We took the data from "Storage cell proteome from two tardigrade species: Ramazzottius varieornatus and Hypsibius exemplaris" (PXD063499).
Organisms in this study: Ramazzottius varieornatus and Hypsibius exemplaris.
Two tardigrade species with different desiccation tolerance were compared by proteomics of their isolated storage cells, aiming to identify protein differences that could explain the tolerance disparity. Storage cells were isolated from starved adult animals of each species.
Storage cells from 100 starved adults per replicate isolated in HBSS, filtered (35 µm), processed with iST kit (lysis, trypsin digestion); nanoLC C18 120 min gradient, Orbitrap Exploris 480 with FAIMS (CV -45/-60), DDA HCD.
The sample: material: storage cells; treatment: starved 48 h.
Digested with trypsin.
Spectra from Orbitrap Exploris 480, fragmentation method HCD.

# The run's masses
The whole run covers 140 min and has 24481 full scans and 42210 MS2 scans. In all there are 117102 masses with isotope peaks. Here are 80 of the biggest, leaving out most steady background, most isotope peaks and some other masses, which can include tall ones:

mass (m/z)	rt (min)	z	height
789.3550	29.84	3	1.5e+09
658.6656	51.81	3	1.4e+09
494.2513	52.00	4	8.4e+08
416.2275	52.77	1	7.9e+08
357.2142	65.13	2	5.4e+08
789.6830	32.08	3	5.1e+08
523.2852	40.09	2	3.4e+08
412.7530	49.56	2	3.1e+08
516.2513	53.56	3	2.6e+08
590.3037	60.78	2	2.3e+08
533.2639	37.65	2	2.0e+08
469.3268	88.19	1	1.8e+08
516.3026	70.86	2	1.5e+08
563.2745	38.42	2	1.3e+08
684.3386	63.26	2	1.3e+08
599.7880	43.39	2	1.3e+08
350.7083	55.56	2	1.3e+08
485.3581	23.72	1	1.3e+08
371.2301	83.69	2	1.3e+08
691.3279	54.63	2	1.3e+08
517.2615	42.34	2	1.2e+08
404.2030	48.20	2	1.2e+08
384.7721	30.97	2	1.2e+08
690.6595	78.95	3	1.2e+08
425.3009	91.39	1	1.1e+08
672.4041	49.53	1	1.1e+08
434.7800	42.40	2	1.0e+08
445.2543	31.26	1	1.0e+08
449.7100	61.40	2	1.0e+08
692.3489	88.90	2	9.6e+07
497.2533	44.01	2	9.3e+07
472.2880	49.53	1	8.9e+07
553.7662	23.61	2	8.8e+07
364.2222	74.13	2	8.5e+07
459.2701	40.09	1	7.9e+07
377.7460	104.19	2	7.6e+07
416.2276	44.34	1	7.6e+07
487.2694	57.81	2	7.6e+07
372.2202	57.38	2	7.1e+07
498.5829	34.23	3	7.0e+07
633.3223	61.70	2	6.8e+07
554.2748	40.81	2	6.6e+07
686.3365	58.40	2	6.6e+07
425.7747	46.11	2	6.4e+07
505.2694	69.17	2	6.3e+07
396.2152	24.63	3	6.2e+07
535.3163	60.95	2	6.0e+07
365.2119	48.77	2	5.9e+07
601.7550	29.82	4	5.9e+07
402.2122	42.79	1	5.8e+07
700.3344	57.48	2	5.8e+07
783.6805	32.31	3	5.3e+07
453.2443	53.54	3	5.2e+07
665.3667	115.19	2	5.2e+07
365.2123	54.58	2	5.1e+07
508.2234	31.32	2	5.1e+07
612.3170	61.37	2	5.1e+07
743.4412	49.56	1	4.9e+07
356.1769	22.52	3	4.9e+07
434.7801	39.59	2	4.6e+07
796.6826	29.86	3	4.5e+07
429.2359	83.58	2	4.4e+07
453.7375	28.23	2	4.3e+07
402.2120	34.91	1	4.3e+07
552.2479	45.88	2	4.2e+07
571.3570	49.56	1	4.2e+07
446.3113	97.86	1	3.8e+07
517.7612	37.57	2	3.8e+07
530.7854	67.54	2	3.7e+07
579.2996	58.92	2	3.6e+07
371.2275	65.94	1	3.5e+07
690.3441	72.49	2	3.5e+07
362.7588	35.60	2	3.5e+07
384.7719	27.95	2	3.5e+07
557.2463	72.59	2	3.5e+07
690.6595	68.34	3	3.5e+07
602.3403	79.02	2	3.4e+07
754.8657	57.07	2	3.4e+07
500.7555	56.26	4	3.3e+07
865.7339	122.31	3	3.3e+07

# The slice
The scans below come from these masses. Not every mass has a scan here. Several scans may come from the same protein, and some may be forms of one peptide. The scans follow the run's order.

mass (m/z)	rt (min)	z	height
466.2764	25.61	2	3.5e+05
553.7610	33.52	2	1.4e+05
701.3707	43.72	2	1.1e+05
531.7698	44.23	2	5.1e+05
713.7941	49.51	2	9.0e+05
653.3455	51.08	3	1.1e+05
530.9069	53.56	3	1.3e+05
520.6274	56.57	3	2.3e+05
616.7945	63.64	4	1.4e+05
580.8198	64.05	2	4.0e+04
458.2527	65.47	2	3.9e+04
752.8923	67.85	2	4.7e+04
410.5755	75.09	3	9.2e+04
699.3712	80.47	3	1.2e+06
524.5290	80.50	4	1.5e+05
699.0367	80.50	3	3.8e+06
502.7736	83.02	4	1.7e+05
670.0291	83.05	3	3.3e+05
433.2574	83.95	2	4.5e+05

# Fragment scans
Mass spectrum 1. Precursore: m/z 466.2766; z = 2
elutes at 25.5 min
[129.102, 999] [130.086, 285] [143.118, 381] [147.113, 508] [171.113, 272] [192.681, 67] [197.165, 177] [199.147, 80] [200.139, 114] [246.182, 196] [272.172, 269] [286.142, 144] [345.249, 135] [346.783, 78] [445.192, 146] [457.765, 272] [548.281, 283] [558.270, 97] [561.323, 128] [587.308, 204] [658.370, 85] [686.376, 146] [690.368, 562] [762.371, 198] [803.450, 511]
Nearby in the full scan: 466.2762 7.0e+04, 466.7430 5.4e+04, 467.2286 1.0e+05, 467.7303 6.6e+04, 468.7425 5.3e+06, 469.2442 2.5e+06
Assigned peaks: 147.113 [y1]; 246.182 [y2]; 345.249 [y3]; 561.323 [y5]; 690.368 [y6]; 803.450 [y7]; 587.308 [b5]; 686.376 [b6]; 129.102 [y1-H2O]; 130.086 [y1-NH3]; 457.765 [prec-NH3++]; 445.192 [int(ETDV)]
First choice: KIETDVVK (confidence 99%)
Source protein: Pyruvate dehydrogenase E1 component subunit alpha (BV898_13884, A0A1W0W9E3)

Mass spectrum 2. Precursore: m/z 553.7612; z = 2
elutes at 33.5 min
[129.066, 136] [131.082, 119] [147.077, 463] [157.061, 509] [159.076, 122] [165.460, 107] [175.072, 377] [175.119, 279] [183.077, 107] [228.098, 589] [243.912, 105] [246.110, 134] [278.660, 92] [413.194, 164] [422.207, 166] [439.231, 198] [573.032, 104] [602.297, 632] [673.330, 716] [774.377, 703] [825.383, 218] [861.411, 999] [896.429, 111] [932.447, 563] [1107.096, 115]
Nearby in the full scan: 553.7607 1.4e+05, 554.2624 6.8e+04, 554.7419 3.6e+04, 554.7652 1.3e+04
Assigned peaks: 175.119 [y1]; 439.231 [y3]; 602.297 [y4]; 673.330 [y5]; 774.377 [y6]; 861.411 [y7]; 932.447 [y8]; 175.072 [b2]; 246.110 [b3]; 422.207 [y3-NH3]; 157.061 [b2-H2O]; 228.098 [b3-H2O]; 147.077 [a2]; 131.082 [int(SA-CO)]; 159.076 [int(SA)]
First choice: SSASTAYYTR (confidence 99%)
Source protein: Pyruvate dehydrogenase E1 component subunit alpha (BV898_13884, A0A1W0W9E3)

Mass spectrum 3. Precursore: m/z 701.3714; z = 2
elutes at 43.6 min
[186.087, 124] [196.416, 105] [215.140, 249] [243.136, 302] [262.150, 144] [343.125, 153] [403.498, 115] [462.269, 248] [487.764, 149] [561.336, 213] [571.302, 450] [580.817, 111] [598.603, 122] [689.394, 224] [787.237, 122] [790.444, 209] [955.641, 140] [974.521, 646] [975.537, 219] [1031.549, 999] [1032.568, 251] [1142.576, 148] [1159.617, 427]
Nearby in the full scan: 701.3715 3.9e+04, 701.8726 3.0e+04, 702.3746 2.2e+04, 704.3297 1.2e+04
Assigned peaks: 262.150 [y2]; 462.269 [y4]; 561.336 [y5]; 689.394 [y6]; 790.444 [y7]; 974.521 [y9]; 487.764 [y9++]; 1031.549 [y10]; 1159.617 [y11]; 243.136 [b2]; 1142.576 [y11-NH3]; 571.302 [y11-H2O++]; 215.140 [a2]; 186.087 [int(QG)]
First choice: LEQGPSTQVTVSR (confidence 99%)
Source protein: Pyruvate dehydrogenase E1 component subunit alpha (BV898_13884, A0A1W0W9E3)

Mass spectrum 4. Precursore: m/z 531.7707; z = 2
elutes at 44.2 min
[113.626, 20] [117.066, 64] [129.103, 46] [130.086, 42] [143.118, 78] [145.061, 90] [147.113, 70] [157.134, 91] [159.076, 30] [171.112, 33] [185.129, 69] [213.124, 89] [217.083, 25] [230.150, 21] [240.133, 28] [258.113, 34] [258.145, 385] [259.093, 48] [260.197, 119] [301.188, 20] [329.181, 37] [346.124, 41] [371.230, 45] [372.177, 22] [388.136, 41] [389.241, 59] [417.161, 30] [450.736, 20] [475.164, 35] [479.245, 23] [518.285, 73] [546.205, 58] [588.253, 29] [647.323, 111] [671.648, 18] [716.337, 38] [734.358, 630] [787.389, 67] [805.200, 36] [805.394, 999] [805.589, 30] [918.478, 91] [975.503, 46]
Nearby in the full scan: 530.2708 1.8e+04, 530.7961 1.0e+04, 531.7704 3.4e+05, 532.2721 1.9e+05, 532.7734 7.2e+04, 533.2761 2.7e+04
Assigned peaks: 147.113 [y1]; 260.197 [y2]; 389.241 [y3]; 518.285 [y4]; 647.323 [y5]; 734.358 [y6]; 805.394 [y7]; 918.478 [y8]; 975.503 [y9]; 145.061 [b2]; 258.145 [b3]; 329.181 [b4]; 129.103 [y1-H2O]; 130.086 [y1-NH3]; 371.230 [y3-H2O]; 787.389 [y7-H2O]; 450.736 [y8-H2O++]; 479.245 [y9-H2O++]; 240.133 [b3-H2O]; 117.066 [a2]; 230.150 [a3]; 301.188 [a4]; 143.118 [int(GL-CO)]; 157.134 [int(LA-CO)]; 159.076 [int(AS)]; 171.112 [int(GL)]; 185.129 [int(LA)]; 217.083 [int(SE)]; 259.093 [int(EE)]; 346.124 [int(SEE)]; 372.177 [int(EEL)]; 388.136 [int(EEE)]; 417.161 [int(ASEE)]; 475.164 [int(SEEE)]
First choice: SGLASEEELK (confidence 99%)
Source protein: Pyruvate dehydrogenase E1 component subunit alpha (BV898_13884, A0A1W0W9E3)

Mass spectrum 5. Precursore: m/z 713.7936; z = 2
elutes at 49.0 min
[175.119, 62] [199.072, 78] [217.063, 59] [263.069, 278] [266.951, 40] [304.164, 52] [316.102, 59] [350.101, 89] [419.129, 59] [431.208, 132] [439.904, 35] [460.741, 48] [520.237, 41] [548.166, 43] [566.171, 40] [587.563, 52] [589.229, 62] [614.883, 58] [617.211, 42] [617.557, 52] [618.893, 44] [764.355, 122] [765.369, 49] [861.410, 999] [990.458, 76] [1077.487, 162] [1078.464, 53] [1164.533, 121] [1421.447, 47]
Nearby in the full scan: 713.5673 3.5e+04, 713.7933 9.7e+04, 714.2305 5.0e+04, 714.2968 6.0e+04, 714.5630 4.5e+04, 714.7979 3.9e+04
Assigned peaks: 175.119 [y1]; 304.164 [y2]; 520.237 [y4]; 764.355 [y6]; 861.410 [y7]; 431.208 [y7++]; 990.458 [y8]; 1077.487 [y9]; 1164.533 [y10]; 263.069 [b2]; 350.101 [b3]; 566.171 [b5]; 199.072 [b2-CH4SO]; 419.129 [b4-H2O]; 548.166 [b5-H2O]
First choice: M[+15.9949]DSSEPPFSEER (confidence 99%)
Source protein: Elongation factor 1-alpha (BV898_03848, A0A1W0X4M3)

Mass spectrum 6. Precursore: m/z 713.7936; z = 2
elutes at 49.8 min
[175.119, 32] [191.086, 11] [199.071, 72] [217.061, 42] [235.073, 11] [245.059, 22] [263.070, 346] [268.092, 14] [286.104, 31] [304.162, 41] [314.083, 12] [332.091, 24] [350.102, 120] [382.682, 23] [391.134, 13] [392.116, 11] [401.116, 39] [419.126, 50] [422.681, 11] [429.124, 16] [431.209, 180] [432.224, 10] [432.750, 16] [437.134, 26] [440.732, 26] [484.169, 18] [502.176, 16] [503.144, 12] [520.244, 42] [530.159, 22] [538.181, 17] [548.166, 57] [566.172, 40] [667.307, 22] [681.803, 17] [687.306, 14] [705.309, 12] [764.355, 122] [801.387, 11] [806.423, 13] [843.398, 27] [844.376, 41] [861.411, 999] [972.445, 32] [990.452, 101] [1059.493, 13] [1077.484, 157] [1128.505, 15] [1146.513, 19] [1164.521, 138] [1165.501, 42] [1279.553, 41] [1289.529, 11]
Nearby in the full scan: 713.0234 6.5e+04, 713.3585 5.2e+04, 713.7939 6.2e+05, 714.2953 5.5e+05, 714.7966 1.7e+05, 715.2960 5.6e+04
The same precursor as scan 5. Shared peaks include scan 5's y1, y2, y6, y7, y7++, y8, y9 and y10.
Assigned peaks: 175.119 [y1]; 304.162 [y2]; 667.307 [y5]; 764.355 [y6]; 382.682 [y6++]; 861.411 [y7]; 431.209 [y7++]; 990.452 [y8]; 1077.484 [y9]; 1164.521 [y10]; 1279.553 [y11]; 263.070 [b2]; 350.102 [b3]; 437.134 [b4]; 566.172 [b5]; 843.398 [y7-H2O]; 844.376 [y7-NH3]; 972.445 [y8-H2O]; 1146.513 [y10-H2O]; 199.071 [b2-CH4SO]; 245.059 [b2-H2O]; 286.104 [b3-CH4SO]; 332.091 [b3-H2O]; 419.126 [b4-H2O]; 502.176 [b5-CH4SO]; 548.166 [b5-H2O]; 235.073 [a2]; 538.181 [a5]
First choice: M[+15.9949]DSSEPPFSEER (confidence 99%)
Source protein: Elongation factor 1-alpha (BV898_03848, A0A1W0X4M3)

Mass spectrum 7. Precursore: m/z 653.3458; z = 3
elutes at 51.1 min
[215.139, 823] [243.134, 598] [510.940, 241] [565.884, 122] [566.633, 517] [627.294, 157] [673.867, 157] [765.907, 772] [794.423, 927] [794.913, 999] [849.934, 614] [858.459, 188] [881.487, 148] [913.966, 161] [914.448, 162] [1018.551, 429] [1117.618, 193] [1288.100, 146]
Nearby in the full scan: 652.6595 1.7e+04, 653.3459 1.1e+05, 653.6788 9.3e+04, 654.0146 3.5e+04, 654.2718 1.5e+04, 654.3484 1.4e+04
Compared with scan 3, this peptide measures about 556.29 Da heavier. Recurring here: scan 3's b2. Shifted by that mass, divided by the ion's charge: scan 3's y4 to 1018.551 (y9 here), y5 to 1117.618 (y10 here), y9++ to 765.907 (y14++ here).
Assigned peaks: 1018.551 [y9]; 1117.618 [y10]; 673.867 [y12++]; 765.907 [y14++]; 794.423 [y15++]; 858.459 [y16++]; 243.134 [b2]; 849.934 [b16++]; 913.966 [y17-H2O++]; 914.448 [y17-NH3++]; 215.139 [a2]
First choice: LEQGPSTQVTVSREDALK (confidence 90%)
Source protein: Pyruvate dehydrogenase E1 component subunit alpha (BV898_13884, A0A1W0W9E3)

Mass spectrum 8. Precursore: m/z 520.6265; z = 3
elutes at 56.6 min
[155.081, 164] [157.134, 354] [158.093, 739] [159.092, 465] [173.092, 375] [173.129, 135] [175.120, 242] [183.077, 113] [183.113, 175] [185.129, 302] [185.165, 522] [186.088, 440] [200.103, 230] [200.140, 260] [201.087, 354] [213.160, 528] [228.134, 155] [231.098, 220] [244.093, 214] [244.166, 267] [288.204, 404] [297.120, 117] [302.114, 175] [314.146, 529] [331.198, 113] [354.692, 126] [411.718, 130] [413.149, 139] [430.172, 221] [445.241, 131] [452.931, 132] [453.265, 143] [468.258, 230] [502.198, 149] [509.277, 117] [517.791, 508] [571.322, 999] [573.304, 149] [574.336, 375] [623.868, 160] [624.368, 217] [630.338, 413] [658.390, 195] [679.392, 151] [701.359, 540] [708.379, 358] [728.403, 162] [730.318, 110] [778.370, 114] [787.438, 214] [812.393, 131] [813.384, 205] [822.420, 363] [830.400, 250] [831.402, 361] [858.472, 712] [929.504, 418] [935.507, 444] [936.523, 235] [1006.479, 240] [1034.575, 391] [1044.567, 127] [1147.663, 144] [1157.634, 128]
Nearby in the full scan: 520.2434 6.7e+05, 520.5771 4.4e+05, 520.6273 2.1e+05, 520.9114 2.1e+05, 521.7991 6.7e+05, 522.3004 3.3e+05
Assigned peaks: 175.120 [y1]; 288.204 [y2]; 571.322 [y5]; 708.379 [y6]; 354.692 [y6++]; 822.420 [y7]; 411.718 [y7++]; 935.507 [y8]; 468.258 [y8++]; 1034.575 [y9]; 517.791 [y9++]; 1147.663 [y10]; 574.336 [y10++]; 623.868 [y11++]; 186.088 [b2]; 314.146 [b3]; 297.120 [b3-NH3]; 509.277 [b5-NH3]; 158.093 [a2]; 624.368 [y11++ isotope]
First choice: NAQVIVLNHPGEIR (confidence 99%)
Source protein: Elongation factor 1-alpha (BV898_03848, A0A1W0X4M3)

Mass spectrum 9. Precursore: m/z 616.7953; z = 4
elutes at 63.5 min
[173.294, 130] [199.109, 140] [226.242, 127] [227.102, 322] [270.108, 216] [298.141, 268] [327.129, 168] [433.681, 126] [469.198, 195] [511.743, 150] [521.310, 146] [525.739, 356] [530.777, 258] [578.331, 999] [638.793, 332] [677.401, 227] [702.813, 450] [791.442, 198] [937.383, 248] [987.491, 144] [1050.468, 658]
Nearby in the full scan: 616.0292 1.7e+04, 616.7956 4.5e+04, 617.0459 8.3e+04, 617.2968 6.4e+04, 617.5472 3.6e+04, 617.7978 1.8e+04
Assigned peaks: 521.310 [y4]; 578.331 [y5]; 677.401 [y6]; 791.442 [y7]; 530.777 [y10++]; 433.681 [b7++]; 937.383 [b8]; 469.198 [b8++]; 1050.468 [b9]; 525.739 [b9++]; 638.793 [b11++]; 702.813 [b13++]; 298.141 [b3-H2O]; 199.109 [int(PE-CO)]; 227.102 [int(PE)]; 270.108 [int(PGD)]; 327.129 [int(GPGD)]
First choice: SVEM[+15.9949]HHEALPEAGPGDNVGFNIK (confidence 90%)
Source protein: Elongation factor 1-alpha (BV898_03848, A0A1W0X4M3)

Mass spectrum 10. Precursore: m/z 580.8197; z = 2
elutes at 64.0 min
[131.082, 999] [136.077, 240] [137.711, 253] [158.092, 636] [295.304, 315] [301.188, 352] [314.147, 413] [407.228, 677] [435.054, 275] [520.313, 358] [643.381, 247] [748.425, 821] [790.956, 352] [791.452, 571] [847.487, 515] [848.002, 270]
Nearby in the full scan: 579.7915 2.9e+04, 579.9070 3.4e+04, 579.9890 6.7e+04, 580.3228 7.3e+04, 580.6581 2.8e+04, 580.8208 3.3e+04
Assigned peaks: 407.228 [y3]; 520.313 [y4]; 748.425 [y6]; 847.487 [y7]; 314.147 [b3]; 158.092 [a2]; 136.077 [imm(Y)]
First choice: NAQVVELPYK (confidence 90%)
Source protein: Serpin B6 (BV898_18185, A0A9X6RMW3)

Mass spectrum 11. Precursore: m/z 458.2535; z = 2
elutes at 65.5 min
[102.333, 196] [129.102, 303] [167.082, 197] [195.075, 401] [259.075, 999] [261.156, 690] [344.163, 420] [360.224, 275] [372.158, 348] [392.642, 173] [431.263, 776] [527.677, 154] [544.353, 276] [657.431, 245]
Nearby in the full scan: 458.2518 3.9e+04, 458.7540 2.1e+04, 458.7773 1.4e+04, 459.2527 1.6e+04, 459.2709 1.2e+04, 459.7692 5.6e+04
Assigned peaks: 261.156 [y2]; 360.224 [y3]; 431.263 [y4]; 544.353 [y5]; 657.431 [y6]; 259.075 [b2]; 372.158 [b3]; 129.102 [y1-H2O]; 195.075 [b2-CH4SO]; 344.163 [a3]
First choice: [-17.0265]-QM[+15.9949]IIAVNK (confidence 99%)
Source protein: Elongation factor 1-alpha (BV898_03848, A0A1W0X4M3)

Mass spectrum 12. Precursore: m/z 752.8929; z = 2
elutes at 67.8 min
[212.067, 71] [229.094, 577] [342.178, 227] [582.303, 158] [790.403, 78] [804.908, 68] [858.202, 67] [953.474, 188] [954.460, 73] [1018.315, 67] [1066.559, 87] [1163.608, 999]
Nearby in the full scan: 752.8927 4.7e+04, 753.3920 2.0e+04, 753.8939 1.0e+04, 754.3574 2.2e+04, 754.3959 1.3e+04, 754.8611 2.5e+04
Assigned peaks: 790.403 [y7]; 953.474 [y8]; 1066.559 [y9]; 1163.608 [y10]; 582.303 [y10++]; 229.094 [b2]; 342.178 [b3]; 212.067 [b2-NH3]; 954.460 [b8-H2O]
First choice: NNLPLYEQASVTR (confidence 90%)
Source protein: Uncharacterized protein (BV898_18516, A0A9X6NK49)

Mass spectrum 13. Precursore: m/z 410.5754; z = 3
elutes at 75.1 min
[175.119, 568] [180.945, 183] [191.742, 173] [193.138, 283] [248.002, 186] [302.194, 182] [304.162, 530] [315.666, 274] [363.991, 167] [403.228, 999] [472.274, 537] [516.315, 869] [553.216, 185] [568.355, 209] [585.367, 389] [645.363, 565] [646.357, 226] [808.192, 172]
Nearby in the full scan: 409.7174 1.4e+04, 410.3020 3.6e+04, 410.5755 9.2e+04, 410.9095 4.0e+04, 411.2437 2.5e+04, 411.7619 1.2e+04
Assigned peaks: 175.119 [y1]; 304.162 [y2]; 403.228 [y3]; 516.315 [y4]; 645.363 [y5]; 472.274 [b4]; 585.367 [b5]
First choice: KETILELVER (confidence 99%)
Source protein: Uncharacterized protein (BV898_02192, A0A1W0X955)

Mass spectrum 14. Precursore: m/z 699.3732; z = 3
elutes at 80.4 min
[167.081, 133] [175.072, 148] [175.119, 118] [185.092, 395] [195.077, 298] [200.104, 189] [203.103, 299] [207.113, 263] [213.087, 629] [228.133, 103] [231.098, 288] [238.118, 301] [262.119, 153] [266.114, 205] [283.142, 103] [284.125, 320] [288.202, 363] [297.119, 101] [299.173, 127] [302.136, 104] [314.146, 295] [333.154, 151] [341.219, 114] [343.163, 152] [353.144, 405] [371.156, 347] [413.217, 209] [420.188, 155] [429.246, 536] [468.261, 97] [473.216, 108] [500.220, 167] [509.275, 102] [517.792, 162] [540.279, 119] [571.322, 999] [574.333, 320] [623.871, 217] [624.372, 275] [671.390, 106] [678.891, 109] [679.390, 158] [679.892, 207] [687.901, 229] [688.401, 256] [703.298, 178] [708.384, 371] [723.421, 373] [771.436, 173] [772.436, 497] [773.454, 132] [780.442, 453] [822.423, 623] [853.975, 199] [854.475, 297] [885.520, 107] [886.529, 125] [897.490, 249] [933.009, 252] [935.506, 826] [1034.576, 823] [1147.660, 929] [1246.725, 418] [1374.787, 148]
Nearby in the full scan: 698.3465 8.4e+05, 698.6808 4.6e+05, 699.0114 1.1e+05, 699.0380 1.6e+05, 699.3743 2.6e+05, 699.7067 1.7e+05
Assigned peaks: 175.119 [y1]; 288.202 [y2]; 571.322 [y5]; 708.384 [y6]; 822.423 [y7]; 935.506 [y8]; 468.261 [y8++]; 1034.576 [y9]; 517.792 [y9++]; 1147.660 [y10]; 574.333 [y10++]; 1246.725 [y11]; 623.871 [y11++]; 1374.787 [y12]; 687.901 [y12++]; 723.421 [y13++]; 780.442 [y14++]; 853.975 [y15++]; 897.490 [y16++]; 933.009 [y17++]; 231.098 [b2]; 302.136 [b3]; 509.275 [y9-NH3++]; 678.891 [y12-H2O++]; 679.390 [y12-NH3++]; 771.436 [y14-H2O++]; 213.087 [b2-H2O]; 284.125 [b3-H2O]; 371.156 [b4-H2O]; 703.298 [b7-H2O]; 203.103 [a2]; 200.104 [int(AQ)]; 228.133 [int(QV)]; 262.119 [int(FN)]; 299.173 [int(AQV)]; 314.146 [int(NAQ)]; 333.154 [int(FNA)]; 341.219 [int(QVI)]; 413.217 [int(NAQV)]; 420.188 [int(ASFN)]; 624.372 [y11++ isotope]; 679.892 [y12-NH3++ isotope]; 688.401 [y12++ isotope]; 854.475 [y15++ isotope]
First choice: ETASFNAQVIVLNHPGEIR via the M+1 peak (confidence 99%)
Source protein: Elongation factor 1-alpha (BV898_03848, A0A1W0X4M3)

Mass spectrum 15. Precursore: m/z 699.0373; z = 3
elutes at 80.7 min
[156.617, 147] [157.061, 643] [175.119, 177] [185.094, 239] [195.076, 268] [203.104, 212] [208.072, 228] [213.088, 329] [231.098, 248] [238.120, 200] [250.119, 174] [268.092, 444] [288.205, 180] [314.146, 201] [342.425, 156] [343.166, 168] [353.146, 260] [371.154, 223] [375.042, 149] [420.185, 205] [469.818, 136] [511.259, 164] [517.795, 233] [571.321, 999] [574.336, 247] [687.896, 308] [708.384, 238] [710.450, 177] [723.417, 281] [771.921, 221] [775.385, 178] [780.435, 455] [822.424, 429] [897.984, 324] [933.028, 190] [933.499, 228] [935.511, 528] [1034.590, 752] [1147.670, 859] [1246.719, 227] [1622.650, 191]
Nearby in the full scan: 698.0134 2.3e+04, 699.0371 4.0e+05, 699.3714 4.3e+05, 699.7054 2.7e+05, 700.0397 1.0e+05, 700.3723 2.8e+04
Against scan 8, this peptide measures about 535.23 Da heavier. Recurring here: scan 8's y5, y6, y7, y8, y9, y9++, y10 and y10++.
Assigned peaks: 175.119 [y1]; 288.205 [y2]; 571.321 [y5]; 708.384 [y6]; 822.424 [y7]; 935.511 [y8]; 1034.590 [y9]; 517.795 [y9++]; 1147.670 [y10]; 574.336 [y10++]; 1246.719 [y11]; 687.896 [y12++]; 723.417 [y13++]; 780.435 [y14++]; 231.098 [b2]; 771.921 [y14-NH3++]; 213.088 [b2-H2O]; 371.154 [b4-H2O]; 203.104 [a2]; 314.146 [int(NAQ)]
First choice: ETASFNAQVIVLNHPGEIR (confidence 99%)
Source protein: Elongation factor 1-alpha (BV898_03848, A0A1W0X4M3)

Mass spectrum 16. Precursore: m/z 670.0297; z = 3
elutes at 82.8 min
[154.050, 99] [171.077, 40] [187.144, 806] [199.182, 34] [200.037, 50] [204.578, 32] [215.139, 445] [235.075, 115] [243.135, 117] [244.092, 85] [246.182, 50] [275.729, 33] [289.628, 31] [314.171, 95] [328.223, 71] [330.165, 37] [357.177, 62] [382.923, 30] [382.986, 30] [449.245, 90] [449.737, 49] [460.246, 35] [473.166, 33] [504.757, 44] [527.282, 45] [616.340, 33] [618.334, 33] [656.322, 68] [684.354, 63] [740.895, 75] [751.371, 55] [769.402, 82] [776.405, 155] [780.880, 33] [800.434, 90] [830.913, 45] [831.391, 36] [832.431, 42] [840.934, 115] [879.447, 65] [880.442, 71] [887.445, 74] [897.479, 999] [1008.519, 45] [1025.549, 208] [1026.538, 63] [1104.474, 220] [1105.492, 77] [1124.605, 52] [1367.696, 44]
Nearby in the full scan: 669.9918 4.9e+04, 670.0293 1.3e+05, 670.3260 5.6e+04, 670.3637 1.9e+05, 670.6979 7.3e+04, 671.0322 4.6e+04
Assigned peaks: 460.246 [y4]; 616.340 [y5]; 800.434 [y7]; 897.479 [y8]; 449.245 [y8++]; 1025.549 [y9]; 1124.605 [y10]; 1367.696 [y12]; 684.354 [y12++]; 740.895 [y13++]; 776.405 [y14++]; 840.934 [y15++]; 215.139 [b2]; 328.223 [b3]; 880.442 [y8-NH3]; 1008.519 [y9-NH3]; 504.757 [y9-NH3++]; 618.334 [y11-NH3++]; 832.431 [y15-NH3++]; 187.144 [a2]; 243.135 [int(LE)]; 244.092 [int(DQ)]; 314.171 [int(LEA)]; 357.177 [int(LDQ)]
First choice: TLLEALDQVQPPSRPTDK (confidence 99%)
Source protein: Elongation factor 1-alpha (BV898_03848, A0A1W0X4M3)

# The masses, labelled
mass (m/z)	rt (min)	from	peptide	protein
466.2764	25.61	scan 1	KIETDVVK	Pyruvate dehydrogenase E1 component subunit alpha (A0A1W0W9E3)
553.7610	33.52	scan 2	SSASTAYYTR	Pyruvate dehydrogenase E1 component subunit alpha (A0A1W0W9E3)
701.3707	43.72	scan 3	LEQGPSTQVTVSR	Pyruvate dehydrogenase E1 component subunit alpha (A0A1W0W9E3)
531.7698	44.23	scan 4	SGLASEEELK	Pyruvate dehydrogenase E1 component subunit alpha (A0A1W0W9E3)
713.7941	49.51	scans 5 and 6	M[+15.9949]DSSEPPFSEER	Elongation factor 1-alpha (A0A1W0X4M3)
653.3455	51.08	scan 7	LEQGPSTQVTVSREDALK	Pyruvate dehydrogenase E1 component subunit alpha (A0A1W0W9E3)
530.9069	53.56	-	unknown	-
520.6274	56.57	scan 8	NAQVIVLNHPGEIR	Elongation factor 1-alpha (A0A1W0X4M3)
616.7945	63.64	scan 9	SVEM[+15.9949]HHEALPEAGPGDNVGFNIK	Elongation factor 1-alpha (A0A1W0X4M3)
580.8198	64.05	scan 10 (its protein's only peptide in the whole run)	NAQVVELPYK	Serpin B6 (A0A9X6RMW3) (rests on one peptide)
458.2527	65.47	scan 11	[-17.0265]-QM[+15.9949]IIAVNK	Elongation factor 1-alpha (A0A1W0X4M3)
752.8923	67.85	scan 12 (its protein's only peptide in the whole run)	NNLPLYEQASVTR	Uncharacterized protein (A0A9X6NK49) (rests on one peptide)
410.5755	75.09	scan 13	KETILELVER	Uncharacterized protein (A0A1W0X955)
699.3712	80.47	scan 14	ETASFNAQVIVLNHPGEIR via the M+1 peak	Elongation factor 1-alpha (A0A1W0X4M3)
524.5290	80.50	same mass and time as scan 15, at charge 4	ETASFNAQVIVLNHPGEIR	Elongation factor 1-alpha (A0A1W0X4M3)
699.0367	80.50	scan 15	ETASFNAQVIVLNHPGEIR	Elongation factor 1-alpha (A0A1W0X4M3)
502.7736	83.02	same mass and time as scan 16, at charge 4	TLLEALDQVQPPSRPTDK	Elongation factor 1-alpha (A0A1W0X4M3)
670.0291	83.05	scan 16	TLLEALDQVQPPSRPTDK	Elongation factor 1-alpha (A0A1W0X4M3)
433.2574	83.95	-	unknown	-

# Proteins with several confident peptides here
- Scans 1, 2, 3, 4 and 7: 5 peptides of Pyruvate dehydrogenase E1 component subunit alpha (BV898_13884, A0A1W0W9E3). These scans cover residues 37-54, 227-236 and 318-335 of its 381 residues.
- Scans 5, 6, 8, 9, 11, 14, 15 and 16: 6 peptides of Elongation factor 1-alpha (BV898_03848, A0A1W0X4M3). These scans cover residues 147-166, 227-244, 291-313 and 336-354 of its 463 residues.